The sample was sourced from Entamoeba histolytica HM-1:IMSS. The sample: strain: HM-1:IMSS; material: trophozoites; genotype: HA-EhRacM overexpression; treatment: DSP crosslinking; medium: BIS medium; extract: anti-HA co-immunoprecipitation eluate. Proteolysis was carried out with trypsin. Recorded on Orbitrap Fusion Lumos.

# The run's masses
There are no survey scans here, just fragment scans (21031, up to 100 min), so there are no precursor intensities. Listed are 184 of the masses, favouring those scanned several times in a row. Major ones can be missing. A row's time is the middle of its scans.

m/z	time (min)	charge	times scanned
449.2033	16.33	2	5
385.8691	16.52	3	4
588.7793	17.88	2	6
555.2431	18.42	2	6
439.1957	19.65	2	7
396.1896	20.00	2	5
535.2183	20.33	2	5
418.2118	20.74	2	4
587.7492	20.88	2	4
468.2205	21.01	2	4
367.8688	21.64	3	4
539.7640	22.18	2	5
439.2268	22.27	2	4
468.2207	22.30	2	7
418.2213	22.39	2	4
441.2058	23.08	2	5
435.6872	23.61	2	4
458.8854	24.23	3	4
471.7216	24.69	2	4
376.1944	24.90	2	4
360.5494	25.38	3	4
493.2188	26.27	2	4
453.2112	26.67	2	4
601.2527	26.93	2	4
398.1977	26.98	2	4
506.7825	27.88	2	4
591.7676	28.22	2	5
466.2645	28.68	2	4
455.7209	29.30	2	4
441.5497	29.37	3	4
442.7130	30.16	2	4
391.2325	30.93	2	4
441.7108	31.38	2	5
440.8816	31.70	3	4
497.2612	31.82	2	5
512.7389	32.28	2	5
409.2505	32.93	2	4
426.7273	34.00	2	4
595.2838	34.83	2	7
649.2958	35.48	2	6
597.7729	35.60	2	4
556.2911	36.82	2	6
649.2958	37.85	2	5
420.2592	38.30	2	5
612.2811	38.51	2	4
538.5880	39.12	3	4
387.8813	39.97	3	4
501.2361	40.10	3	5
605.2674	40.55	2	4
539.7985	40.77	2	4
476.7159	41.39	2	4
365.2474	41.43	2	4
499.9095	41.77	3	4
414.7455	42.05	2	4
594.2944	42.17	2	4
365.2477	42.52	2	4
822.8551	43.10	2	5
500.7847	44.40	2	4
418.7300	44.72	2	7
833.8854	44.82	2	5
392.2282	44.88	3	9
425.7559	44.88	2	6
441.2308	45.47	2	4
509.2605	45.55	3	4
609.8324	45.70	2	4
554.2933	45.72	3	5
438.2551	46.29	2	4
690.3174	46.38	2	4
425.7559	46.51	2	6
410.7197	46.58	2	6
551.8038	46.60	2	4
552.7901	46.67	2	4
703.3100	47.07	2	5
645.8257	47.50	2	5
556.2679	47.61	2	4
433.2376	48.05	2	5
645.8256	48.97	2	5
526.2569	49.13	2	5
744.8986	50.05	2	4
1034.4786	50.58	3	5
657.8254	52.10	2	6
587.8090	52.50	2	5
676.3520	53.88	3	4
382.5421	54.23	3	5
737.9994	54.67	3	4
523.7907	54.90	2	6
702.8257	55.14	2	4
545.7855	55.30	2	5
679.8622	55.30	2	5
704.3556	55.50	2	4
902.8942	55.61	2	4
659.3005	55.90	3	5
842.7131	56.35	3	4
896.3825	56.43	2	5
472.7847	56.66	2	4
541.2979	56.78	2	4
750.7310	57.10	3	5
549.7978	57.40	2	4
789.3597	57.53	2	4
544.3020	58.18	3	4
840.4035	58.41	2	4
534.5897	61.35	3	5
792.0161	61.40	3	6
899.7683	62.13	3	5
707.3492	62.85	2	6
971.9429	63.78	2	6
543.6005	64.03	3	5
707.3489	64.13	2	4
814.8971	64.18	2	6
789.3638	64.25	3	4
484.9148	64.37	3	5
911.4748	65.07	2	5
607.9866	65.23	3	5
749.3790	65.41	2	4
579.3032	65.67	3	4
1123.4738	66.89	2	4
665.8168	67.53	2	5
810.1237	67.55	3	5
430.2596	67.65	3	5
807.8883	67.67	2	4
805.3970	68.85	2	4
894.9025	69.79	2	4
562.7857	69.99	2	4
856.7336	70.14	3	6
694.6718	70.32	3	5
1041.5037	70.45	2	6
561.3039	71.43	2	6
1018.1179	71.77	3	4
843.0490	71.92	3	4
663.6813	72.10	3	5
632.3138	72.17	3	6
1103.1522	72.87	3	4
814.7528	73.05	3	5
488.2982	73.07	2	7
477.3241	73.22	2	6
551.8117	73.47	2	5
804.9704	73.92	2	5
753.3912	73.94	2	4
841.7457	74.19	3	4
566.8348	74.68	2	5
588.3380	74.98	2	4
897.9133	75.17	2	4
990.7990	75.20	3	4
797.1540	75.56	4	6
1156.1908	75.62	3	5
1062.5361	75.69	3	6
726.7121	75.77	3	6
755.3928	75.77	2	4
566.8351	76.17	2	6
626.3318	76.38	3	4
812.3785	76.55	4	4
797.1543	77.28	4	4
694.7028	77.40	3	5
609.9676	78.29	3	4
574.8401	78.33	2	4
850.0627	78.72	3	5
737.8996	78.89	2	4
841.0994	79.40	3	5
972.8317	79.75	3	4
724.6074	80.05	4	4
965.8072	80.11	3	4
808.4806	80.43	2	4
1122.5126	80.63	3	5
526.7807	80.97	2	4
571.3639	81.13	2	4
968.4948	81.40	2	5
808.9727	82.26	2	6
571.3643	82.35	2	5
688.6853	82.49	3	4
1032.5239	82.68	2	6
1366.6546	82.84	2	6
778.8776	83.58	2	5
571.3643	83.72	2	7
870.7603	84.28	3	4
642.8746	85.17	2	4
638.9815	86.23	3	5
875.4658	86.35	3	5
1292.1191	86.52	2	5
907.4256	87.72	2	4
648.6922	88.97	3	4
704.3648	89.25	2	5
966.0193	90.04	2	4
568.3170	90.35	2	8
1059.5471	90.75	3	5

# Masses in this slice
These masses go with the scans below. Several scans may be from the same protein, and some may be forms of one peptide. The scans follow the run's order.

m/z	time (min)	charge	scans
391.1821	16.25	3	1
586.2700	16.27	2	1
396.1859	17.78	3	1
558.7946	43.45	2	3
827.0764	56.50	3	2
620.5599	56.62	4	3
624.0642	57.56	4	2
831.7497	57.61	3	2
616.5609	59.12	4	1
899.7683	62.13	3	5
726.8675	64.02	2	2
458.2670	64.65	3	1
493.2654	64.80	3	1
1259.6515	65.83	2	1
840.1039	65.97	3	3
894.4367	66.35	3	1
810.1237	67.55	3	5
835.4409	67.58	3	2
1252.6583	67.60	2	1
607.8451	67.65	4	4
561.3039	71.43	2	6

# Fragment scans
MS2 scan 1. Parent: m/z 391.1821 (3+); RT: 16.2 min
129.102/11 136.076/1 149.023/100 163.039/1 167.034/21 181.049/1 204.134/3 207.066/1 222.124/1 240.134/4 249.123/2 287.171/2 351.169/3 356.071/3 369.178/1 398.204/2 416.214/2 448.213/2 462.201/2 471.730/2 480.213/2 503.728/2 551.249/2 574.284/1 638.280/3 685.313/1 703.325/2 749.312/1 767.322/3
Putative IDs: {"FEKESAEM(+15.99)GK": 0.90}
From: Elongation factor 1-alpha (EHI_011210, P31018)
Marked peaks: 129.102 -> y1-H2O | 767.322 -> y7 | 204.134 -> y2 | 351.169 -> y3 | 638.280 -> y6 | 480.213 -> y4 | 703.325 -> y7-CH4SO | 416.214 -> y4-CH4SO | 287.171 -> y3-CH4SO | 503.728 -> y9-H2O++ | 249.123 -> a2 | 448.213 -> y8++ | 551.249 -> y5 | 462.201 -> y4-H2O | 574.284 -> y6-CH4SO | 749.312 -> y7-H2O

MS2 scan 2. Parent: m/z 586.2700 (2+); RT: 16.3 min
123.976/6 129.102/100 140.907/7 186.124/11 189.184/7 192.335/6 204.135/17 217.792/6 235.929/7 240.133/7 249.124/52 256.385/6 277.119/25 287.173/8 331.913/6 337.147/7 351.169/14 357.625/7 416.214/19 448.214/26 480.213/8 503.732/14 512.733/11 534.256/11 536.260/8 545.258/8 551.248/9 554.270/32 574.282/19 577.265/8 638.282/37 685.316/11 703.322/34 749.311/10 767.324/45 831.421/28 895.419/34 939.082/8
Same neutral mass as scan 1, at another charge and at about the same time. Shared peaks include that scan's y2, y3, y4, y5, y6, y7 and y8++.
Putative IDs: {"FEKESAEM(+15.99)GK": 0.99}
From: Elongation factor 1-alpha (EHI_011210, P31018)
Marked peaks: 129.102 -> y1-H2O | 249.124 -> a2 | 767.324 -> y7 | 638.282 -> y6 | 703.322 -> y7-CH4SO | 895.419 -> y8 | 554.270 -> precursor-CH4SO++ | 831.421 -> y8-CH4SO | 448.214 -> y8++ | 277.119 -> b2 | 416.214 -> y4-CH4SO | 574.282 -> y6-CH4SO | 204.135 -> y2 | 351.169 -> y3 | 503.732 -> y9-H2O++ | 534.256 -> b4 | 186.124 -> y2-H2O | 512.733 -> y9++ | 749.311 -> y7-H2O | 551.248 -> y5 | 480.213 -> y4 | 577.265 -> precursor-H2O++ | 287.173 -> y3-CH4SO

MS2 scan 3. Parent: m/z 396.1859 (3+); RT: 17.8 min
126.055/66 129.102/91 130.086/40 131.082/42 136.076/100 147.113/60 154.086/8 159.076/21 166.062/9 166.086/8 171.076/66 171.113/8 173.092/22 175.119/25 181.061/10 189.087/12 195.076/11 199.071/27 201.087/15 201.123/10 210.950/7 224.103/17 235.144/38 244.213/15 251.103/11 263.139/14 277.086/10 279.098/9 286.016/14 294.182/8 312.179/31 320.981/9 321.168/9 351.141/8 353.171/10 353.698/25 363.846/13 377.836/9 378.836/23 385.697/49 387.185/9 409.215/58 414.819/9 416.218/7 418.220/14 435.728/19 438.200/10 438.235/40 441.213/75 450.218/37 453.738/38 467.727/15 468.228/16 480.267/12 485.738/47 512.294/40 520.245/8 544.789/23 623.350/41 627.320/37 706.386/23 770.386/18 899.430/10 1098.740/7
Putative IDs: {"ESAEM(+15.99)GKGSFK": 0.99}
From: Elongation factor 1-alpha (EHI_011210, P31018)
Marked peaks: 129.102 -> y1-H2O | 441.213 -> y8-H2O++ | 147.113 -> y1 | 385.697 -> y7++ | 485.738 -> y9++ | 623.350 -> y6 | 438.235 -> y4 | 130.086 -> y1-NH3 | 453.738 -> y9-CH4SO++ | 450.218 -> y8++ | 312.179 -> y6++ | 199.071 -> b2-H2O | 353.698 -> y7-CH4SO++ | 706.386 -> y7-CH4SO | 770.386 -> y7 | 418.220 -> y8-CH4SO++ | 189.087 -> a2 | 353.171 -> y10+++ | 899.430 -> y8 | 294.182 -> y2 | 520.245 -> y10-H2O++

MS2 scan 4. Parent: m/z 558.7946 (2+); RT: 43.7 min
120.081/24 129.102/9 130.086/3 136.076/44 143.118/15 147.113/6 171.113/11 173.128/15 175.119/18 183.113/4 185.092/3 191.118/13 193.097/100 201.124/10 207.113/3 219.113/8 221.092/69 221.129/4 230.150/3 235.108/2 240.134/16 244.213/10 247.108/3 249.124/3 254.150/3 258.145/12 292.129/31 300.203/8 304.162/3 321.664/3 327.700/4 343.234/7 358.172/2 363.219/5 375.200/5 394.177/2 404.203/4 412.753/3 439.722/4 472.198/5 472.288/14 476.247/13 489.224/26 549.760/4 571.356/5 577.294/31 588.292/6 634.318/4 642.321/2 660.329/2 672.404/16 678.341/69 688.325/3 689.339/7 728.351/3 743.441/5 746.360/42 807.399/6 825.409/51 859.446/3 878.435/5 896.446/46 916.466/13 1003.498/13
Putative IDs: {"ISGIGTVPC(+57.02)GR": 0.99}
From: a variant or close relative of Elongation factor 1-alpha (EHI_011210, P31018)
Marked peaks: 746.360 -> y7 | 489.224 -> y4 | 175.119 -> y1 | 240.134 -> b3-H2O | 173.128 -> a2 | 1003.498 -> y10 | 916.466 -> y9 | 258.145 -> b3 | 201.124 -> b2 | 689.339 -> y6 | 588.292 -> y5 | 472.198 -> y4-NH3 | 183.113 -> b2-H2O | 859.446 -> y8 | 230.150 -> a3 | 728.351 -> y7-H2O
Likely also present: GYAFTTTAER, charge 2, m/z 558.77; its peaks: 221.092 -> b2 | 292.129 -> b3 | 304.162 -> y2 | 375.200 -> y3 | 476.247 -> y4 | 577.294 -> y5 | 678.341 -> y6 | 825.409 -> y7 | 896.446 -> y8

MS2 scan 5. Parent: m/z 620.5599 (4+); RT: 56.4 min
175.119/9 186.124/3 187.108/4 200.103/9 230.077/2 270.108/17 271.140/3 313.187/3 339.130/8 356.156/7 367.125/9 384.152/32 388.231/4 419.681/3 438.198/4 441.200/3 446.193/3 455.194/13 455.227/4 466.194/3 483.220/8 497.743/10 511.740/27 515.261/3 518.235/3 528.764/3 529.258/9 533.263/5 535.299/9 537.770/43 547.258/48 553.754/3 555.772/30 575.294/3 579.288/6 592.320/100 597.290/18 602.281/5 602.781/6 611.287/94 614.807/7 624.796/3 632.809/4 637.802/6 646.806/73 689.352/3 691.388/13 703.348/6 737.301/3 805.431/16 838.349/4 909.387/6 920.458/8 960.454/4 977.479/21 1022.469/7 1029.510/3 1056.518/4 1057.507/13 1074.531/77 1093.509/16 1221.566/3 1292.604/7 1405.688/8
Putative IDs: {"SVEM(+15.99)HHTALAQAIPGDNVGFNVR": 0.99}
From: a variant or close relative of Elongation factor 1-alpha (EHI_011210, P31018)
Marked peaks: 592.320 -> y5 | 611.287 -> b11++ | 1074.531 -> y10 | 646.806 -> b12++ | 547.258 -> b10++ | 537.770 -> y10++ | 384.152 -> int PGDN | 511.740 -> b9++ | 977.479 -> y9 | 270.108 -> int PGD | 1093.509 -> b10 | 805.431 -> y7 | 1057.507 -> y10-NH3 | 691.388 -> y6 | 455.194 -> b8++ | 535.299 -> y4 | 175.119 -> y1 | 529.258 -> y10-NH3++ | 200.103 -> int AQ | 1405.688 -> b13 | 483.220 -> int PGDNV | 920.458 -> y8 | 1292.604 -> b12 | 1022.469 -> b9 | 909.387 -> b8 | 602.781 -> b11-H2O++ isotope | 637.802 -> b12-H2O++ | 703.348 -> b13++ | 602.281 -> b11-H2O++ | 388.231 -> y3 | 960.454 -> y9-NH3 | 187.108 -> b2 | 1056.518 -> y10-H2O | 838.349 -> b7 | 1221.566 -> b11 | 737.301 -> b6 | 313.187 -> int LAQ | 271.140 -> int AQA | 419.681 -> b7++ | 446.193 -> b8-H2O++ | 1029.510 -> b10-CH4SO | 528.764 -> y10-H2O++ | 575.294 -> y5-NH3 | 230.077 -> int DN

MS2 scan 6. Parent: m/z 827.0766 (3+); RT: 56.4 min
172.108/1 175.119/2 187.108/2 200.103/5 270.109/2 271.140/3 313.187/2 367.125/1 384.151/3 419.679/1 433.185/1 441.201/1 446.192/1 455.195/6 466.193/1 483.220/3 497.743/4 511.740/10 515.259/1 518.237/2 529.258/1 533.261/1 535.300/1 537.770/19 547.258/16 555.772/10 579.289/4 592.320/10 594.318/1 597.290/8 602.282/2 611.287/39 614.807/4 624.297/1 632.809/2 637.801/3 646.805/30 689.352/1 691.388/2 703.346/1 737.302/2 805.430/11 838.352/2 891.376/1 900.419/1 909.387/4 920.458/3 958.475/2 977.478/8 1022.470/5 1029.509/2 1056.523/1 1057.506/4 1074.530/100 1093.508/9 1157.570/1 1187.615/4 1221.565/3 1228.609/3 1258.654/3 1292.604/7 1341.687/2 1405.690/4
The same neutral mass as scan 5, at another charge and at about the same time. Recurring here: scan 5's y4, y5, y6, y7, y8, y9, y10 and y10++.
Putative IDs: {"SVEM(+15.99)HHTALAQAIPGDNVGFNVR": 0.99}
From: a variant or close relative of Elongation factor 1-alpha (EHI_011210, P31018)
Marked peaks: 1074.530 -> y10 | 611.287 -> b11++ | 646.805 -> b12++ | 537.770 -> y10++ | 547.258 -> b10++ | 805.430 -> y7 | 511.740 -> b9++ | 592.320 -> y5 | 1093.508 -> b10 | 977.478 -> y9 | 1292.604 -> b12 | 455.195 -> b8++ | 1022.470 -> b9 | 200.103 -> int AQ | 1057.506 -> y10-NH3 | 1405.690 -> b13 | 1187.615 -> y11 | 909.387 -> b8 | 1221.565 -> b11 | 637.801 -> b12-H2O++ | 920.458 -> y8 | 1228.609 -> b12-CH4SO | 483.220 -> int PGDNV | 271.140 -> int AQA | 1258.654 -> y12 | 384.151 -> int PGDN | 175.119 -> y1 | 602.282 -> b11-H2O++ | 270.109 -> int PGD | 1341.687 -> b13-CH4SO | 838.352 -> b7 | 691.388 -> y6 | 187.108 -> b2 | 737.302 -> b6 | 1029.509 -> b10-CH4SO | 313.187 -> int LAQ | 958.475 -> b9-CH4SO | 419.679 -> b7++ | 529.258 -> y10-NH3++ | 1056.523 -> y10-H2O | 446.192 -> b8-H2O++ | 1157.570 -> b11-CH4SO | 703.346 -> b13++ | 172.108 -> int AQ-CO | 535.300 -> y4 | 891.376 -> b8-H2O

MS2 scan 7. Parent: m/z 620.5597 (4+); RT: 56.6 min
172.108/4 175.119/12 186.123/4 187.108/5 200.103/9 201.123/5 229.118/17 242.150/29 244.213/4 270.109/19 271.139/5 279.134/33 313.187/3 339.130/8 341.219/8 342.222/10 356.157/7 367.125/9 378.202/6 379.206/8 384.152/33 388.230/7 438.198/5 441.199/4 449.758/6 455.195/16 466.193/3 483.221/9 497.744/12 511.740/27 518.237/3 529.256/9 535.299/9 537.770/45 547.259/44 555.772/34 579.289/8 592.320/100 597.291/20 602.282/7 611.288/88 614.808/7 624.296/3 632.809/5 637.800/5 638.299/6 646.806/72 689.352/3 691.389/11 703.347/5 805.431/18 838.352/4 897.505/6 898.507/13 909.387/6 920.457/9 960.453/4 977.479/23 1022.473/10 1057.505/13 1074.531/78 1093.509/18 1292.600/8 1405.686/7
Same precursor as scan 5 and at about the same time. Shared peaks include scan 5's y4, y5, y6, y7, y8, y9, y10 and y10++.
Putative IDs: {"SVEM(+15.99)HHTALAQAIPGDNVGFNVR": 0.99}
From: a variant or close relative of Elongation factor 1-alpha (EHI_011210, P31018)
Marked peaks: 592.320 -> y5 | 611.288 -> b11++ | 1074.531 -> y10 | 646.806 -> b12++ | 537.770 -> y10++ | 547.259 -> b10++ | 384.152 -> int PGDN | 511.740 -> b9++ | 977.479 -> y9 | 270.109 -> int PGD | 805.431 -> y7 | 1093.509 -> b10 | 229.118 -> int VE | 455.195 -> b8++ | 1057.505 -> y10-NH3 | 175.119 -> y1 | 691.389 -> y6 | 1022.473 -> b9 | 920.457 -> y8 | 535.299 -> y4 | 200.103 -> int AQ | 529.256 -> y10-NH3++ | 483.221 -> int PGDNV | 1292.600 -> b12 | 1405.686 -> b13 | 602.282 -> b11-H2O++ | 388.230 -> y3 | 909.387 -> b8 | 638.299 -> b12-NH3++ | 703.347 -> b13++ | 637.800 -> b12-H2O++ | 271.139 -> int AQA | 187.108 -> b2 | 201.123 -> int VE-CO | 960.453 -> y9-NH3 | 838.352 -> b7 | 172.108 -> int AQ-CO | 313.187 -> int LAQ

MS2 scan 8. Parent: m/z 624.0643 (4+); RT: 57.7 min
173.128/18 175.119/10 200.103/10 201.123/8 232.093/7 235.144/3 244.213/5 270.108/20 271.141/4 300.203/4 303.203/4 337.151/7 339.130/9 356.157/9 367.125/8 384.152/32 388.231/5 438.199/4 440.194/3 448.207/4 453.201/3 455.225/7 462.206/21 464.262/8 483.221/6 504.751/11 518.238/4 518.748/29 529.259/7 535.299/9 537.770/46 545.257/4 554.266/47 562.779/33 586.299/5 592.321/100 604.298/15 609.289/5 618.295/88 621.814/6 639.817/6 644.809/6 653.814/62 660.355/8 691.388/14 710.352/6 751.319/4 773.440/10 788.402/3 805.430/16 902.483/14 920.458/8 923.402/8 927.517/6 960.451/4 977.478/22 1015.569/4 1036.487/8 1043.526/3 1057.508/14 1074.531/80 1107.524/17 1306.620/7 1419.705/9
Putative IDs: {"SIEM(+15.99)HHTALAQAIPGDNVGFNVR": 0.99}
From: Elongation factor 1-alpha (EHI_011210, P31018)
Marked peaks: 592.321 -> y5 | 618.295 -> b11++ | 1074.531 -> y10 | 653.814 -> b12++ | 554.266 -> b10++ | 537.770 -> y10++ | 384.152 -> int PGDN | 518.748 -> b9++ | 977.478 -> y9 | 462.206 -> b8++ | 270.108 -> int PGD | 173.128 -> a2 | 1107.524 -> b10 | 805.430 -> y7 | 1057.508 -> y10-NH3 | 691.388 -> y6 | 200.103 -> int AQ | 175.119 -> y1 | 535.299 -> y4 | 1419.705 -> b13 | 1036.487 -> b9 | 920.458 -> y8 | 201.123 -> b2 | 923.402 -> b8 | 1306.620 -> b12 | 529.259 -> y10-NH3++ | 483.221 -> int PGDNV | 644.809 -> b12-H2O++ | 710.352 -> b13++ | 388.231 -> y3 | 609.289 -> b11-H2O++ | 271.141 -> int AQA | 545.257 -> b10-H2O++ | 960.451 -> y9-NH3 | 751.319 -> b6 | 453.201 -> b8-H2O++ | 1043.526 -> b10-CH4SO | 788.402 -> y7-NH3

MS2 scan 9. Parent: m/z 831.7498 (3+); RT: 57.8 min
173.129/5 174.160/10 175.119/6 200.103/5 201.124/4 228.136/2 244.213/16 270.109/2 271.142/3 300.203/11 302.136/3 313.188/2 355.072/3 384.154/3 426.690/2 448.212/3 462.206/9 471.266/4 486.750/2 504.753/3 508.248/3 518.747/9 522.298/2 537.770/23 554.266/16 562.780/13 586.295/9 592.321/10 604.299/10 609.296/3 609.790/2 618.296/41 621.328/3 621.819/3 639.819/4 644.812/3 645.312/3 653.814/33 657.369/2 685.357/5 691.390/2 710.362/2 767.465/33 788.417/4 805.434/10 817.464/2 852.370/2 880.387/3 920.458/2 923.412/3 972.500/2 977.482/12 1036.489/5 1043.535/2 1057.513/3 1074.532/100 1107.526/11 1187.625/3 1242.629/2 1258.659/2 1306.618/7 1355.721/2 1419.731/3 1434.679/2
Same neutral mass as scan 8, in a different charge state and at about the same time. The peaks in common include scan 8's y1, y5, y6, y7, y8, y9, y10 and y10++.
Putative IDs: {"SIEM(+15.99)HHTALAQAIPGDNVGFNVR": 0.99}
From: Elongation factor 1-alpha (EHI_011210, P31018)
Marked peaks: 1074.532 -> y10 | 618.296 -> b11++ | 653.814 -> b12++ | 537.770 -> y10++ | 554.266 -> b10++ | 977.482 -> y9 | 1107.526 -> b10 | 592.321 -> y5 | 805.434 -> y7 | 518.747 -> b9++ | 462.206 -> b8++ | 1306.618 -> b12 | 175.119 -> y1 | 1036.489 -> b9 | 200.103 -> int AQ | 173.129 -> a2 | 201.124 -> b2 | 788.417 -> y7-NH3 | 923.412 -> b8 | 645.312 -> b12-H2O++ isotope | 1187.625 -> y11 | 271.142 -> int AQA | 1057.513 -> y10-NH3 | 644.812 -> b12-H2O++ | 384.154 -> int PGDN | 609.296 -> b11-H2O++ | 691.390 -> y6 | 1242.629 -> b12-CH4SO | 710.362 -> b13++ | 609.790 -> b11-NH3++ | 313.188 -> int LAQ | 426.690 -> b7++ | 920.458 -> y8 | 270.109 -> int PGD | 1258.659 -> y12 | 852.370 -> b7 | 1043.535 -> b10-CH4SO

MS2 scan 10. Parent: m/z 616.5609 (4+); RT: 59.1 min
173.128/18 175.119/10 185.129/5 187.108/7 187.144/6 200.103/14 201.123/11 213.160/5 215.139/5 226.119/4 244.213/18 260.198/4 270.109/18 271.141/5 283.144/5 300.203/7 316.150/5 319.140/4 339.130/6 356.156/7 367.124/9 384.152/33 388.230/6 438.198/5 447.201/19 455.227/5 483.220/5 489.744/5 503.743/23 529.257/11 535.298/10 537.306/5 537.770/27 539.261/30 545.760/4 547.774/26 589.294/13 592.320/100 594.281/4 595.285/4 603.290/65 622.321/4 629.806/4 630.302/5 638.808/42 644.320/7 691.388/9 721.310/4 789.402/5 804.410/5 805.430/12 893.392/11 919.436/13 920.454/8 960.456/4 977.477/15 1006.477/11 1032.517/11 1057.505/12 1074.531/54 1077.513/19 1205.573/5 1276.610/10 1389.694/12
Against scan 6, this peptide measures about 15.99 Da lighter. Recurring here: that scan's y4, y5, y6, y7, y8, y9, y10 and y10++. Moved by the same mass, divided by the ion's charge: that scan's b6 to 721.310, b8 to 893.392, b8++ to 447.201, b9 to 1006.477, b9++ to 503.743.
Putative IDs: {"SVEMHHTALAQAIPGDNVGFNVR": 0.99}
From: a variant or close relative of Elongation factor 1-alpha (EHI_011210, P31018)
Marked peaks: 592.320 -> y5 | 603.290 -> b11++ | 1074.531 -> y10 | 638.808 -> b12++ | 384.152 -> int PGDN | 539.261 -> b10++ | 537.770 -> y10++ | 503.743 -> b9++ | 447.201 -> b8++ | 1077.513 -> b10 | 270.109 -> int PGD | 977.477 -> y9 | 200.103 -> int AQ | 805.430 -> y7 | 1057.505 -> y10-NH3 | 1389.694 -> b13 | 1006.477 -> b9 | 529.257 -> y10-NH3++ | 893.392 -> b8 | 535.298 -> y4 | 175.119 -> y1 | 1276.610 -> b12 | 691.388 -> y6 | 920.454 -> y8 | 187.108 -> b2 | 388.230 -> y3 | 316.150 -> b3 | 630.302 -> b12-H2O++ isotope | 271.141 -> int AQA | 483.220 -> int PGDNV | 438.198 -> b8-H2O++ | 185.129 -> int AL | 1205.573 -> b11 | 319.140 -> int GFN | 629.806 -> b12-H2O++ | 594.281 -> b11-H2O++ | 960.456 -> y9-NH3 | 721.310 -> b6

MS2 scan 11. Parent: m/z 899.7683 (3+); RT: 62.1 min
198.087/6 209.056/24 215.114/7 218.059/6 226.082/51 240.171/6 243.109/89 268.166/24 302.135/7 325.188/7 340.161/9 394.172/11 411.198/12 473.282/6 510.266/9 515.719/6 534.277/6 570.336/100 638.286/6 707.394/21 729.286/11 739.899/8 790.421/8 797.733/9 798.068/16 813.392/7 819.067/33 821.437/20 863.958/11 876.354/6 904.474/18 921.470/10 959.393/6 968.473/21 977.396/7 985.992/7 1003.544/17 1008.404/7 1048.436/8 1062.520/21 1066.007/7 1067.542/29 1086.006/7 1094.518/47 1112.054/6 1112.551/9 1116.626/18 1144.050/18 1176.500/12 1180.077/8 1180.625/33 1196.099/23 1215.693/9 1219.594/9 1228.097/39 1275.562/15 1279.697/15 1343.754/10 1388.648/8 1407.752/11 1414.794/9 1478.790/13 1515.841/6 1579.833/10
Putative IDs: {"NQPAVGC(+57.02)EDFTAQVIVM(+15.99)NHPGQIR": 0.99}
From: Elongation factor 1-alpha (EHI_011210, P31018)
Marked peaks: 570.336 -> y5 | 243.109 -> b2 | 226.082 -> b2-NH3 | 1094.518 -> y19++ | 1228.097 -> y22++ | 1180.625 -> y10 | 819.067 -> y22+++ | 1067.542 -> y9 | 268.166 -> int PAV | 1196.099 -> y22-CH4SO++ | 1062.520 -> y19-CH4SO++ | 707.394 -> y6 | 968.473 -> y8 | 821.437 -> y7 | 904.474 -> y8-CH4SO | 1144.050 -> y20++ | 1116.626 -> y10-CH4SO | 1003.544 -> y9-CH4SO | 1279.697 -> y11 | 1478.790 -> y13 | 411.198 -> b4 | 1407.752 -> y12 | 863.958 -> y15++ | 394.172 -> b4-NH3 | 1579.833 -> y14 | 1343.754 -> y12-CH4SO | 921.470 -> y16++ | 1219.594 -> y22-NH3++ | 1112.551 -> y20-CH4SO++ isotope | 510.266 -> b5 | 340.161 -> b3 | 1414.794 -> y13-CH4SO | 1215.693 -> y11-CH4SO | 790.421 -> y14++ | 739.899 -> y13++ | 985.992 -> y17++ | 1066.007 -> y18++ | 325.188 -> int PAVG | 215.114 -> a2 | 1086.006 -> y19-NH3++ | 534.277 -> y9++ | 1515.841 -> y14-CH4SO | 218.059 -> int GC(+57.02) | 1112.054 -> y20-CH4SO++ | 473.282 -> y4

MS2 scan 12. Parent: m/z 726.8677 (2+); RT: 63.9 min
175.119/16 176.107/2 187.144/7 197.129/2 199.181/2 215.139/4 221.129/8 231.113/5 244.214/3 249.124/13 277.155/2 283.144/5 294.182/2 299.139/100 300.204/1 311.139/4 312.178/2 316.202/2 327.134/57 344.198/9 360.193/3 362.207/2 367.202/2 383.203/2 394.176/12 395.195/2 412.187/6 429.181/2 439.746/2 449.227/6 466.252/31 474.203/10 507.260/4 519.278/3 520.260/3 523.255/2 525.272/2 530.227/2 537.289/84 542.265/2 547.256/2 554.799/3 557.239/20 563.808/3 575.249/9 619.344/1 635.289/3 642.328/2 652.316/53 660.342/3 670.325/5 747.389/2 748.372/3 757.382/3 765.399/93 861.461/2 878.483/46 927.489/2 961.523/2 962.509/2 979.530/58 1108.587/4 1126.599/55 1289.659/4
Putative IDs: {"YYFTIIDAPGHR": 0.99}
From: Elongation factor 1-alpha (EHI_011210, P31018)
Marked peaks: 299.139 -> a2 | 765.399 -> y7 | 537.289 -> y5 | 979.530 -> y9 | 327.134 -> b2 | 1126.599 -> y10 | 652.316 -> y6 | 878.483 -> y8 | 466.252 -> y4 | 557.239 -> b4-H2O | 175.119 -> y1 | 249.124 -> int FT | 394.176 -> int YFT-H2O | 474.203 -> b3 | 344.198 -> int FTI-H2O | 575.249 -> b4 | 221.129 -> int FT-CO | 187.144 -> int TI-CO | 412.187 -> int YFT | 449.227 -> y4-NH3 | 231.113 -> int FT-H2O | 670.325 -> b5-H2O | 283.144 -> int YF-CO | 1108.587 -> y10-H2O | 215.139 -> int TI | 311.139 -> int YF | 1289.659 -> y11 | 635.289 -> y6-NH3 | 554.799 -> y10-H2O++ | 748.372 -> y7-NH3 | 563.808 -> y10++ | 520.260 -> y5-NH3 | 362.207 -> int FTI | 962.509 -> y9-NH3 | 439.746 -> y8++ | 861.461 -> y8-NH3 | 747.389 -> y7-H2O | 961.523 -> y9-H2O | 312.178 -> y2 | 547.256 -> a4 | 197.129 -> int TI-H2O | 383.203 -> y7++ | 525.272 -> int YFTI

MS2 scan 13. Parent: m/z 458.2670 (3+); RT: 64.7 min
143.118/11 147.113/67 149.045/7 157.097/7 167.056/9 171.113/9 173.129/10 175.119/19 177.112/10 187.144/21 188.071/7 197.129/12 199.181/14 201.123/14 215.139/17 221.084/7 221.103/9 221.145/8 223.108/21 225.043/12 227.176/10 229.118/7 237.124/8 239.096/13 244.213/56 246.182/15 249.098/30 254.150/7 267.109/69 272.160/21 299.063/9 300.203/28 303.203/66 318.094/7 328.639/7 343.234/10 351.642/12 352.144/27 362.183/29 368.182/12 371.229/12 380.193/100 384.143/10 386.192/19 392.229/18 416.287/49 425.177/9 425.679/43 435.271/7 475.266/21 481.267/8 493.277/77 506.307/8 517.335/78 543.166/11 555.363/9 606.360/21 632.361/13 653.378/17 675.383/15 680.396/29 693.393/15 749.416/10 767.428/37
Putative IDs: {"EHILLSYTLGVK": 0.99}
From: Elongation factor 1-alpha (EHI_011210, P31018)
Marked peaks: 380.193 -> b3 | 517.335 -> y5 | 493.277 -> b4 | 267.109 -> b2 | 147.113 -> y1 | 303.203 -> y3 | 416.287 -> y4 | 767.428 -> y7 | 249.098 -> b2-H2O | 362.183 -> b3-H2O | 680.396 -> y6 | 272.160 -> int TLG | 187.144 -> int TL-CO | 606.360 -> b5 | 475.266 -> b4-H2O | 215.139 -> int TL | 675.383 -> b6-H2O | 693.393 -> b6 | 246.182 -> y2 | 201.123 -> int LS | 199.181 -> int IL-CO | 197.129 -> int TL-H2O | 371.229 -> int TLGV | 143.118 -> int LG-CO | 227.176 -> int IL | 749.416 -> y7-H2O | 173.129 -> int LS-CO | 171.113 -> int LG | 254.150 -> int TLG-H2O | 157.097 -> int GV

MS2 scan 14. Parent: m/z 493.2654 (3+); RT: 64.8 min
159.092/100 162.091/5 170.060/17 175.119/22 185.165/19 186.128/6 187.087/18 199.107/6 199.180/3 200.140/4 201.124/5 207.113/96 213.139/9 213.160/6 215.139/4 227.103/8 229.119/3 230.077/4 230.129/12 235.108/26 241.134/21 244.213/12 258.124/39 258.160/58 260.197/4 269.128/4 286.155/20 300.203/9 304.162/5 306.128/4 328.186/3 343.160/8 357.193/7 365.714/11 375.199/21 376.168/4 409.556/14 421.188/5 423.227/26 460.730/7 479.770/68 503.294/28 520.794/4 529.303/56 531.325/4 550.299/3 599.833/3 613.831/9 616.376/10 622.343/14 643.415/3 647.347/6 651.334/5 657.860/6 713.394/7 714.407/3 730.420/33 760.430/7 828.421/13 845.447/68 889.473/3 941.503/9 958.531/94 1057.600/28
Putative IDs: {"YAWVLDNLKAER": 0.99}
From: Elongation factor 1-alpha (EHI_011210, P31018)
Marked peaks: 159.092 -> Imm-W | 207.113 -> a2 | 958.531 -> y8 | 479.770 -> y8++ | 845.447 -> y7 | 258.160 -> int WV-CO | 529.303 -> y9++ | 258.124 -> int AW | 730.420 -> y6 | 1057.600 -> y9 | 503.294 -> y4 | 235.108 -> b2 | 423.227 -> y7++ | 175.119 -> y1 | 375.199 -> y3 | 286.155 -> int WV | 185.165 -> int VL-CO | 622.343 -> y10++ | 828.421 -> y7-NH3 | 230.129 -> int AW-CO | 365.714 -> y6++ | 616.376 -> y5 | 613.831 -> y10-NH3++ | 941.503 -> y8-NH3 | 343.160 -> int LDN | 357.193 -> int AWV | 713.394 -> y6-NH3 | 657.860 -> y11++ | 213.160 -> int VL | 304.162 -> y2 | 201.124 -> int LD-CO | 421.188 -> b3 | 200.140 -> int KA | 230.077 -> int DN | 520.794 -> y9-NH3++ | 229.119 -> int LD | 328.186 -> int VLD

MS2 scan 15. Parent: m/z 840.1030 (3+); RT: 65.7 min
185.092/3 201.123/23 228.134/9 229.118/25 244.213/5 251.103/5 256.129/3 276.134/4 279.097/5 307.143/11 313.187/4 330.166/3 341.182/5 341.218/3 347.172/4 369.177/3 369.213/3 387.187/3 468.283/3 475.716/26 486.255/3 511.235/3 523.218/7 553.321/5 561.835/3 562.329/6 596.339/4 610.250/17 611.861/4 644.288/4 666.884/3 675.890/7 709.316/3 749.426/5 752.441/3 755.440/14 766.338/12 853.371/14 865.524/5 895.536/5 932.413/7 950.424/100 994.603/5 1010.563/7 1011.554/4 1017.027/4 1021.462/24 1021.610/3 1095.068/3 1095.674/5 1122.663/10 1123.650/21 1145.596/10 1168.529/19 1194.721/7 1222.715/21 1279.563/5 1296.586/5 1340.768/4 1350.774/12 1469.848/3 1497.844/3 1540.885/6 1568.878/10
Putative IDs: {"VETGVLRPGTIVQFAPSGVSSEC(+57.02)K": 0.99}
From: a variant or close relative of Elongation factor 1-alpha (EHI_011210, P31018)
Marked peaks: 950.424 -> y9 | 475.716 -> y9++ | 229.118 -> b2 | 1021.462 -> y10 | 201.123 -> a2 | 1222.715 -> b12 | 1123.650 -> b11 | 1168.529 -> y11 | 610.250 -> y5 | 755.440 -> b7 | 853.371 -> y8 | 1350.774 -> b13 | 766.338 -> y7 | 307.143 -> y2 | 1568.878 -> b15 | 1145.596 -> y22++ | 228.134 -> int VQ | 1010.563 -> b10 | 523.218 -> y4 | 1194.721 -> a12 | 932.413 -> y9-H2O | 675.890 -> b13++ | 562.329 -> b11++ | 1540.885 -> a15 | 341.182 -> int PSGV | 749.426 -> b14++ | 1279.563 -> y12-NH3 | 1296.586 -> y12 | 553.321 -> b11-H2O++ | 276.134 -> int QF | 1017.027 -> y19++ | 347.172 -> int QFA | 611.861 -> b12++ | 596.339 -> int PGTIVQ | 511.235 -> y10++ | 1469.848 -> a14 | 666.884 -> b13-H2O++ | 1497.844 -> b14 | 387.187 -> b4 | 185.092 -> int PS | 1095.068 -> y21++ | 369.213 -> int PGTI | 486.255 -> b5 | 330.166 -> b3 | 341.218 -> int IVQ | 468.283 -> int PGTIV | 709.316 -> y6 | 256.129 -> int PGT | 369.177 -> b4-H2O

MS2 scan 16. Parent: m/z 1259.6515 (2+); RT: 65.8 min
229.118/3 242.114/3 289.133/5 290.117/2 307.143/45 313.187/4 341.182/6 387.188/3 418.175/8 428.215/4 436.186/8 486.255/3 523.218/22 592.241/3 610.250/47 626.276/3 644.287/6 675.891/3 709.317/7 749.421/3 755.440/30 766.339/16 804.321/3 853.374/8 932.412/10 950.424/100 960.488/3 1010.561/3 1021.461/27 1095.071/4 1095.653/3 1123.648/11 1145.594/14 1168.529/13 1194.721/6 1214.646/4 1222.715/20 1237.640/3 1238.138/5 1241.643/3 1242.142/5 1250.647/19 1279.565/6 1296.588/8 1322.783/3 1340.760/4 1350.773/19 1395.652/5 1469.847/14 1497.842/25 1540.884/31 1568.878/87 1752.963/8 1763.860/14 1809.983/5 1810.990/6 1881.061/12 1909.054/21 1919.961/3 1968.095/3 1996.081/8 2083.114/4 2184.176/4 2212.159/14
Same neutral mass as scan 15, in a different charge state and at about the same time. Recurring here: that scan's y7, y8, y9, y10, y11, y12, y21++ and y22++.
Putative IDs: {"VETGVLRPGTIVQFAPSGVSSEC(+57.02)K": 0.99}
From: a variant or close relative of Elongation factor 1-alpha (EHI_011210, P31018)
Marked peaks: 950.424 -> y9 | 1568.878 -> b15 | 610.250 -> y5 | 307.143 -> y2 | 1540.884 -> a15 | 755.440 -> b7 | 1021.461 -> y10 | 1497.842 -> b14 | 523.218 -> y4 | 1909.054 -> b19 | 1222.715 -> b12 | 1250.647 -> precursor-H2O++ | 1350.773 -> b13 | 766.339 -> y7 | 1763.860 -> y17 | 1145.594 -> y22++ | 1469.847 -> a14 | 2212.159 -> b22 | 1168.529 -> y11 | 1881.061 -> a19 | 1123.648 -> b11 | 932.412 -> y9-H2O | 1996.081 -> b20 | 418.175 -> y3-H2O | 1296.588 -> y12 | 436.186 -> y3 | 853.374 -> y8 | 1752.963 -> b17 | 709.317 -> y6 | 341.182 -> int PSGV | 1279.565 -> y12-NH3 | 1810.990 -> b18 isotope | 1194.721 -> a12 | 289.133 -> y2-H2O | 1395.652 -> y13 | 1809.983 -> b18 | 2083.114 -> b21 | 1095.071 -> y21++ | 2184.176 -> a22 | 428.215 -> int PSGVS | 1322.783 -> a13 | 387.188 -> b4 | 1010.561 -> b10 | 1919.961 -> y18 | 675.891 -> b13++ | 1968.095 -> a20 | 486.255 -> b5 | 229.118 -> b2 | 749.421 -> b14++ | 1095.653 -> a11 | 592.241 -> y5-H2O | 960.488 -> y18++ | 242.114 -> int PSG | 290.117 -> y2-NH3

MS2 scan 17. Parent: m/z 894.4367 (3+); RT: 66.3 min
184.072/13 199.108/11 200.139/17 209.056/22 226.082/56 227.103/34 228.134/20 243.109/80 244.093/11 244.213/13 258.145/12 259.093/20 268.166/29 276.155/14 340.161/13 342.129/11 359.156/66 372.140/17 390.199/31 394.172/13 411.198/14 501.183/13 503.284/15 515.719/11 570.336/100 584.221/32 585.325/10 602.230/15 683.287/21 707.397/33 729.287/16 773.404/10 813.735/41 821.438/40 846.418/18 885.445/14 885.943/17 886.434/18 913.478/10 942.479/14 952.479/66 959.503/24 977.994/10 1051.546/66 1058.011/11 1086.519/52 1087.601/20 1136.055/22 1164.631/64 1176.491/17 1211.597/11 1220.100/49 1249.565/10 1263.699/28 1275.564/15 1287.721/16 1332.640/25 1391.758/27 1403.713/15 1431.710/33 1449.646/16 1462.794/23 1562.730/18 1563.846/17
Against scan 11, the neutral mass is about 15.99 Da lighter. The peaks in common include scan 11's b2, b3, b4, y5, y6 and y7. Shifted by that mass: scan 11's y8 to 952.479, y9 to 1051.546, y10 to 1164.631, y11 to 1263.699, y12 to 1391.758.
Putative IDs: {"NQPAVGC(+57.02)EDFTAQVIVMNHPGQIR": 0.99}
From: Elongation factor 1-alpha (EHI_011210, P31018)
Marked peaks: 570.336 -> y5 | 243.109 -> b2 | 1051.546 -> y9 | 952.479 -> y8 | 1164.631 -> y10 | 226.082 -> b2-NH3 | 1086.519 -> y19++ | 1220.100 -> y22++ | 813.735 -> y22+++ | 821.438 -> y7 | 707.397 -> y6 | 268.166 -> int PAV | 1263.699 -> y11 | 1391.758 -> y12 | 1462.794 -> y13 | 1136.055 -> y20++ | 228.134 -> int QV | 200.139 -> int QV-CO | 1563.846 -> y14 | 411.198 -> b4 | 394.172 -> b4-NH3 | 340.161 -> b3 | 1211.597 -> y22-NH3++ | 1058.011 -> y18++ | 977.994 -> y17++ | 913.478 -> y16++

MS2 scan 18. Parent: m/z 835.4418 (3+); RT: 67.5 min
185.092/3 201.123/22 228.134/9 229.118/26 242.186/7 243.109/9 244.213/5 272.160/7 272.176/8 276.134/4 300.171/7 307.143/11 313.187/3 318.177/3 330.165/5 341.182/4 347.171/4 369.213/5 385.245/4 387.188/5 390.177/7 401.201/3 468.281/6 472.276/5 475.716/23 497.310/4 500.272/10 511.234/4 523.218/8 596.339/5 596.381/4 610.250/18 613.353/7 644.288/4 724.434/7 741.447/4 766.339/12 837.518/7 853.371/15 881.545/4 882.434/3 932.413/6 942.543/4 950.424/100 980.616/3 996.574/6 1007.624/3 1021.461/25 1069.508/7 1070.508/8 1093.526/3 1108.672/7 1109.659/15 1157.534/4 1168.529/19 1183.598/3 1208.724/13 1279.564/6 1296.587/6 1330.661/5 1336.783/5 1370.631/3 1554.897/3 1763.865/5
Putative IDs: {"VETGILKPGTIVQFAPSGVSSEC(+57.02)K": 0.99}
From: Elongation factor 1-alpha (EHI_011210, P31018)
Marked peaks: 950.424 -> y9 | 229.118 -> b2 | 1021.461 -> y10 | 475.716 -> y9++ | 201.123 -> a2 | 1168.529 -> y11 | 610.250 -> y5 | 1109.659 -> b11 | 853.371 -> y8 | 1208.724 -> b12 | 766.339 -> y7 | 307.143 -> y2 | 500.272 -> b5 | 228.134 -> int VQ | 523.218 -> y4 | 613.353 -> b6 | 242.186 -> int LK | 272.160 -> int TGI | 932.413 -> y9-H2O | 1279.564 -> y12-NH3 | 1296.587 -> y12 | 996.574 -> b10 | 468.281 -> int PGTIV | 369.213 -> int PGTI | 1336.783 -> b13 | 596.339 -> int PGTIVQ | 1763.865 -> y17 | 330.165 -> b3 | 472.276 -> a5 | 387.188 -> b4 | 347.171 -> int QFA | 341.182 -> int PSGV | 276.134 -> int QF | 741.447 -> b7 | 511.234 -> y10++ | 385.245 -> int TGIL | 185.092 -> int PS | 882.434 -> y17++ | 401.201 -> int ETGI | 1554.897 -> b15

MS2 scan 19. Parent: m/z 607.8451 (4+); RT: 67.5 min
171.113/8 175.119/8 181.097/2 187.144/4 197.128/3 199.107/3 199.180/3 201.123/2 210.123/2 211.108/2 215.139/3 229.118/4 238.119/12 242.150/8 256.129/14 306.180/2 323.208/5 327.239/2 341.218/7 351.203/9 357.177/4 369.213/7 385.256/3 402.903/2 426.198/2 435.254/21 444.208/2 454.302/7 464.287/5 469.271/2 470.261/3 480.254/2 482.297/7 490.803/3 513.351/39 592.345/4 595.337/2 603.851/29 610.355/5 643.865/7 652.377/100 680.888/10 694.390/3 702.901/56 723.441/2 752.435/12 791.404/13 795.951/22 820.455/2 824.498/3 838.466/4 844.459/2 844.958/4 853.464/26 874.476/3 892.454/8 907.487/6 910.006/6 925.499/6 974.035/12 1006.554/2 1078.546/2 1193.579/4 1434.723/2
Putative IDs: {"GPTLIGALDSVTPPERPVDKPLR": 0.99}
From: Elongation factor 1-alpha (EHI_011210, P31018)
Marked peaks: 652.377 -> y11++ | 702.901 -> y12++ | 513.351 -> y4 | 603.851 -> y10++ | 853.464 -> y15++ | 795.951 -> y14++ | 435.254 -> y11+++ | 256.129 -> b3 | 238.119 -> b3-H2O | 752.435 -> y13++ | 974.035 -> y18++ | 351.203 -> b4-H2O | 171.113 -> int IG | 242.150 -> int IGA | 175.119 -> y1 | 643.865 -> y11-NH3++ | 369.213 -> b4 | 454.302 -> a5 | 482.297 -> b5 | 341.218 -> a4 | 910.006 -> y16++ | 907.487 -> b10-H2O | 925.499 -> b10 | 610.355 -> b7 | 464.287 -> b5-H2O | 357.177 -> int GALD | 187.144 -> int TL-CO | 229.118 -> int LD | 838.466 -> b9 | 844.958 -> y15-NH3++ | 592.345 -> b7-H2O | 824.498 -> y7 | 215.139 -> int TL | 490.803 -> y8++ | 199.107 -> int PT | 385.256 -> y3 | 197.128 -> int PV | 694.390 -> y12-NH3++ | 402.903 -> y10+++ | 723.441 -> b8 | 844.459 -> y15-H2O++ | 181.097 -> int PT-H2O | 595.337 -> y10-NH3++ | 201.123 -> int VT | 820.455 -> b9-H2O | 306.180 -> y5-NH3++ | 1006.554 -> b11-H2O | 480.254 -> int PPER

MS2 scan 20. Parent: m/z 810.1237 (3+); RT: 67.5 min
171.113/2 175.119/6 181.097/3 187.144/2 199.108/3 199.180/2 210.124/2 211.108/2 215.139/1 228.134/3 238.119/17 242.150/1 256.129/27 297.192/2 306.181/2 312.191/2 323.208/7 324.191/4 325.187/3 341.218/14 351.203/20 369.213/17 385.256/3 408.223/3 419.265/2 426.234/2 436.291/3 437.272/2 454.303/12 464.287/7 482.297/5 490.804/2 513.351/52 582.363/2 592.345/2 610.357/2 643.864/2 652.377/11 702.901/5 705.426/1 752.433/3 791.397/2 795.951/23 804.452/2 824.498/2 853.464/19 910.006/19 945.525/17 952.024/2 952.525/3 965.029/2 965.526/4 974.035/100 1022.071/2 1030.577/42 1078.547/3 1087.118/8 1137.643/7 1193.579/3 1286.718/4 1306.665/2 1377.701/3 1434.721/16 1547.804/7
The same neutral mass as scan 19, at another charge and at about the same time. The peaks in common include scan 19's y8++, y11++, y12++, y13++, y14++, y15++, y16++ and y18++.
Putative IDs: {"GPTLIGALDSVTPPERPVDKPLR": 0.99}
From: Elongation factor 1-alpha (EHI_011210, P31018)
Marked peaks: 974.035 -> y18++ | 513.351 -> y4 | 1030.577 -> y19++ | 256.129 -> b3 | 795.951 -> y14++ | 351.203 -> b4-H2O | 910.006 -> y16++ | 853.464 -> y15++ | 238.119 -> b3-H2O | 369.213 -> b4 | 945.525 -> y17++ | 341.218 -> a4 | 454.303 -> a5 | 652.377 -> y11++ | 1087.118 -> y20++ | 464.287 -> b5-H2O | 1137.643 -> y21++ | 175.119 -> y1 | 702.901 -> y12++ | 482.297 -> b5 | 965.526 -> y18-NH3++ | 1286.718 -> y11-NH3 | 181.097 -> int PT-H2O | 228.134 -> a3 | 199.108 -> int PT | 385.256 -> y3 | 752.433 -> y13++ | 592.345 -> b7-H2O | 643.864 -> y11-NH3++ | 306.181 -> y5-NH3++ | 965.029 -> y18-H2O++ | 1022.071 -> y19-NH3++ | 610.357 -> b7 | 582.363 -> a7 | 171.113 -> int IG | 824.498 -> y7 | 490.804 -> y8++ | 312.191 -> int PTL | 804.452 -> precursor-NH3+++ | 187.144 -> int TL-CO | 242.150 -> int IGA | 215.139 -> int TL | 705.426 -> b8-H2O

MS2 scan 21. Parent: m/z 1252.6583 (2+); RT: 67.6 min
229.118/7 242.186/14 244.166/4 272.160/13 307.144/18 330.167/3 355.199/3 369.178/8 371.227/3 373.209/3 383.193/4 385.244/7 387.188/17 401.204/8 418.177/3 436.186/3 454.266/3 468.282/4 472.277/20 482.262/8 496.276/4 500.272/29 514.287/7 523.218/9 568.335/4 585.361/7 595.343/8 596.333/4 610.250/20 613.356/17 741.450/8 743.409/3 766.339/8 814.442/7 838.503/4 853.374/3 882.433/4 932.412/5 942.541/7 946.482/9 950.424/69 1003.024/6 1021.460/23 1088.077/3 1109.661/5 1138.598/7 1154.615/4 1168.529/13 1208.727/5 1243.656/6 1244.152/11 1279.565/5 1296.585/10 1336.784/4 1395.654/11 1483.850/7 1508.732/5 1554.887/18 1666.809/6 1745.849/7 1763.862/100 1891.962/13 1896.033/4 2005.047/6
The same neutral mass as scan 18, at another charge and at about the same time. Recurring here: scan 18's y7, y8, y9, y10, y11, y12, y17 and y17++.
Putative IDs: {"VETGILKPGTIVQFAPSGVSSEC(+57.02)K": 0.99}
From: Elongation factor 1-alpha (EHI_011210, P31018)
Marked peaks: 1763.862 -> y17 | 950.424 -> y9 | 500.272 -> b5 | 1021.460 -> y10 | 610.250 -> y5 | 472.277 -> a5 | 1554.887 -> b15 | 307.144 -> y2 | 387.188 -> b4 | 613.356 -> b6 | 242.186 -> int LK | 1168.529 -> y11 | 1891.962 -> y18 | 272.160 -> int TGI | 1395.654 -> y13 | 1244.152 -> precursor-NH3++ | 1296.585 -> y12 | 946.482 -> y18++ | 523.218 -> y4 | 369.178 -> b4-H2O | 741.450 -> b7 | 766.339 -> y7 | 401.204 -> int ETGI | 595.343 -> b6-H2O | 482.262 -> b5-H2O | 1138.598 -> y22++ | 1483.850 -> b14 | 1745.849 -> y17-H2O | 585.361 -> a6 | 229.118 -> b2 | 385.244 -> int TGIL | 2005.047 -> y19 | 1003.024 -> y19++ | 1243.656 -> precursor-H2O++ | 1666.809 -> y16 | 1208.727 -> b12 | 1279.565 -> y12-NH3 | 932.412 -> y9-H2O | 1109.661 -> b11 | 1508.732 -> y14 | 882.433 -> y17++ | 1336.784 -> b13 | 468.282 -> int PGTIV | 838.503 -> b8 | 853.374 -> y8 | 436.186 -> y3 | 371.227 -> int GTIV | 418.177 -> y3-H2O | 330.167 -> b3 | 1088.077 -> y21++

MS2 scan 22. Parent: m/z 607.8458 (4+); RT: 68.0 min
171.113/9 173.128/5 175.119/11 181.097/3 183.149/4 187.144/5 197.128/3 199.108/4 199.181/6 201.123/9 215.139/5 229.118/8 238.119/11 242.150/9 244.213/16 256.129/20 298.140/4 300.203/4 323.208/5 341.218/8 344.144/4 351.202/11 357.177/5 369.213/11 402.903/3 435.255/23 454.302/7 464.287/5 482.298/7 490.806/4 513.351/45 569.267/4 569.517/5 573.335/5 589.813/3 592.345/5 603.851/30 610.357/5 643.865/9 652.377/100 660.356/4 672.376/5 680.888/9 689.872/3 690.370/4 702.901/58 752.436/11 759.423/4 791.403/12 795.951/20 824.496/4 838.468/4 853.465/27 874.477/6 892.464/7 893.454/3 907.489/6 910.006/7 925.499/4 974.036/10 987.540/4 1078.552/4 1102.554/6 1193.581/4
The same precursor as scan 19. Shared peaks include scan 19's y11++, y11+++, y12++, y13++, y14++, y15++, y16++ and y18++.
Putative IDs: {"GPTLIGALDSVTPPERPVDKPLR": 0.99}
From: Elongation factor 1-alpha (EHI_011210, P31018)
Marked peaks: 652.377 -> y11++ | 702.901 -> y12++ | 513.351 -> y4 | 603.851 -> y10++ | 853.465 -> y15++ | 435.255 -> y11+++ | 795.951 -> y14++ | 256.129 -> b3 | 752.436 -> y13++ | 238.119 -> b3-H2O | 175.119 -> y1 | 351.202 -> b4-H2O | 369.213 -> b4 | 974.036 -> y18++ | 171.113 -> int IG | 643.865 -> y11-NH3++ | 242.150 -> int IGA | 201.123 -> int VT | 229.118 -> int LD | 341.218 -> a4 | 454.302 -> a5 | 482.298 -> b5 | 910.006 -> y16++ | 907.489 -> b10-H2O | 187.144 -> int TL-CO | 357.177 -> int GALD | 215.139 -> int TL | 464.287 -> b5-H2O | 610.357 -> b7 | 592.345 -> b7-H2O | 173.128 -> int VT-CO | 838.468 -> b9 | 199.108 -> int PT | 824.496 -> y7 | 490.806 -> y8++ | 925.499 -> b10 | 402.903 -> y10+++ | 197.128 -> int PV | 181.097 -> int PT-H2O

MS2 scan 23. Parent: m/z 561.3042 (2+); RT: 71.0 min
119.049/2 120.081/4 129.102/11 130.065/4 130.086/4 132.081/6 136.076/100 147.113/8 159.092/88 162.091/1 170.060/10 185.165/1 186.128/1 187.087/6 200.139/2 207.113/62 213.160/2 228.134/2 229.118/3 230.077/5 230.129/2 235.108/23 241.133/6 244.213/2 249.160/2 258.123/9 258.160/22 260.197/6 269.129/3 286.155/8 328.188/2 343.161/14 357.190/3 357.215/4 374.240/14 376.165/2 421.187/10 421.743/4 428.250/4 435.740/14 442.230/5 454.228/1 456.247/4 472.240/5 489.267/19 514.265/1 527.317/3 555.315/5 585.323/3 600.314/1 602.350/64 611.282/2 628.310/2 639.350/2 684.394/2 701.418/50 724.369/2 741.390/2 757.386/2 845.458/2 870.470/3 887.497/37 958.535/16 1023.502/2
Relative to scan 14, this peptide measures about 356.18 Da lighter. The peaks in common include scan 14's b2 and b3. Moved by the same mass: scan 14's y4 to 147.113 (y1 here), y5 to 260.197 (y2 here), y6 to 374.240 (y3 here), y7 to 489.267 (y4 here), y8 to 602.350 (y5 here).
Putative IDs: {"YAWVLDNLK": 0.99}
From: Elongation factor 1-alpha (EHI_011210, P31018)
Marked peaks: 136.076 -> Imm-Y | 159.092 -> Imm-W | 602.350 -> y5 | 207.113 -> a2 | 701.418 -> y6 | 887.497 -> y7 | 235.108 -> b2 | 258.160 -> int WV-CO | 489.267 -> y4 | 958.535 -> y8 | 374.240 -> y3 | 435.740 -> y7-NH3++ | 343.161 -> int LDN | 129.102 -> y1-H2O | 421.187 -> b3 | 258.123 -> int AW | 286.155 -> int WV | 147.113 -> y1 | 260.197 -> y2 | 230.077 -> int DN | 472.240 -> y4-NH3 | 442.230 -> int VLDN | 357.215 -> y3-NH3 | 130.086 -> y1-NH3 | 456.247 -> int LDNL | 870.470 -> y7-NH3 | 357.190 -> int AWV | 229.118 -> int LD | 585.323 -> y5-NH3 | 228.134 -> int NL | 230.129 -> int AW-CO | 213.160 -> int VL | 684.394 -> y6-NH3 | 200.139 -> int NL-CO | 328.188 -> int VLD | 514.265 -> int WVLD | 185.165 -> int VL-CO

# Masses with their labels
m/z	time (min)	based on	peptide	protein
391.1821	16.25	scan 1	FEKESAEM(+15.99)GK	EHI_011210
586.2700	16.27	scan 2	FEKESAEM(+15.99)GK	EHI_011210
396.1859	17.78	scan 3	ESAEM(+15.99)GKGSFK	EHI_011210
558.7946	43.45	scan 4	ISGIGTVPC(+57.02)GR	a variant or close relative of EHI_011210
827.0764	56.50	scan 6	SVEM(+15.99)HHTALAQAIPGDNVGFNVR	a variant or close relative of EHI_011210
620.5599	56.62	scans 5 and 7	SVEM(+15.99)HHTALAQAIPGDNVGFNVR	a variant or close relative of EHI_011210
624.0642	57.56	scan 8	SIEM(+15.99)HHTALAQAIPGDNVGFNVR	EHI_011210
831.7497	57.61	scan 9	SIEM(+15.99)HHTALAQAIPGDNVGFNVR	EHI_011210
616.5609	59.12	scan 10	SVEMHHTALAQAIPGDNVGFNVR	a variant or close relative of EHI_011210
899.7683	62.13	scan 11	NQPAVGC(+57.02)EDFTAQVIVM(+15.99)NHPGQIR	EHI_011210
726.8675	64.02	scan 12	YYFTIIDAPGHR	EHI_011210
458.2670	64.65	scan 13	EHILLSYTLGVK	EHI_011210
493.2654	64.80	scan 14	YAWVLDNLKAER	EHI_011210
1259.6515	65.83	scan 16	VETGVLRPGTIVQFAPSGVSSEC(+57.02)K	a variant or close relative of EHI_011210
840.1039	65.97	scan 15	VETGVLRPGTIVQFAPSGVSSEC(+57.02)K	a variant or close relative of EHI_011210
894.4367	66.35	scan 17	NQPAVGC(+57.02)EDFTAQVIVMNHPGQIR	EHI_011210
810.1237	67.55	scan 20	GPTLIGALDSVTPPERPVDKPLR	EHI_011210
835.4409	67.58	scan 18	VETGILKPGTIVQFAPSGVSSEC(+57.02)K	EHI_011210
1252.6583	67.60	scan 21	VETGILKPGTIVQFAPSGVSSEC(+57.02)K	EHI_011210
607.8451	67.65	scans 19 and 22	GPTLIGALDSVTPPERPVDKPLR	EHI_011210
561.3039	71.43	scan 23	YAWVLDNLK	EHI_011210

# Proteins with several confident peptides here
- Scans 1, 2, 3, 4, 5, 6, 7, 8, 9, 10, 11, 12, 13, 14, 15, 16, 17, 18, 19, 20, 21, 22 and 23: 13 peptides of Elongation factor 1-alpha (EHI_011210, P31018) or of its close relatives.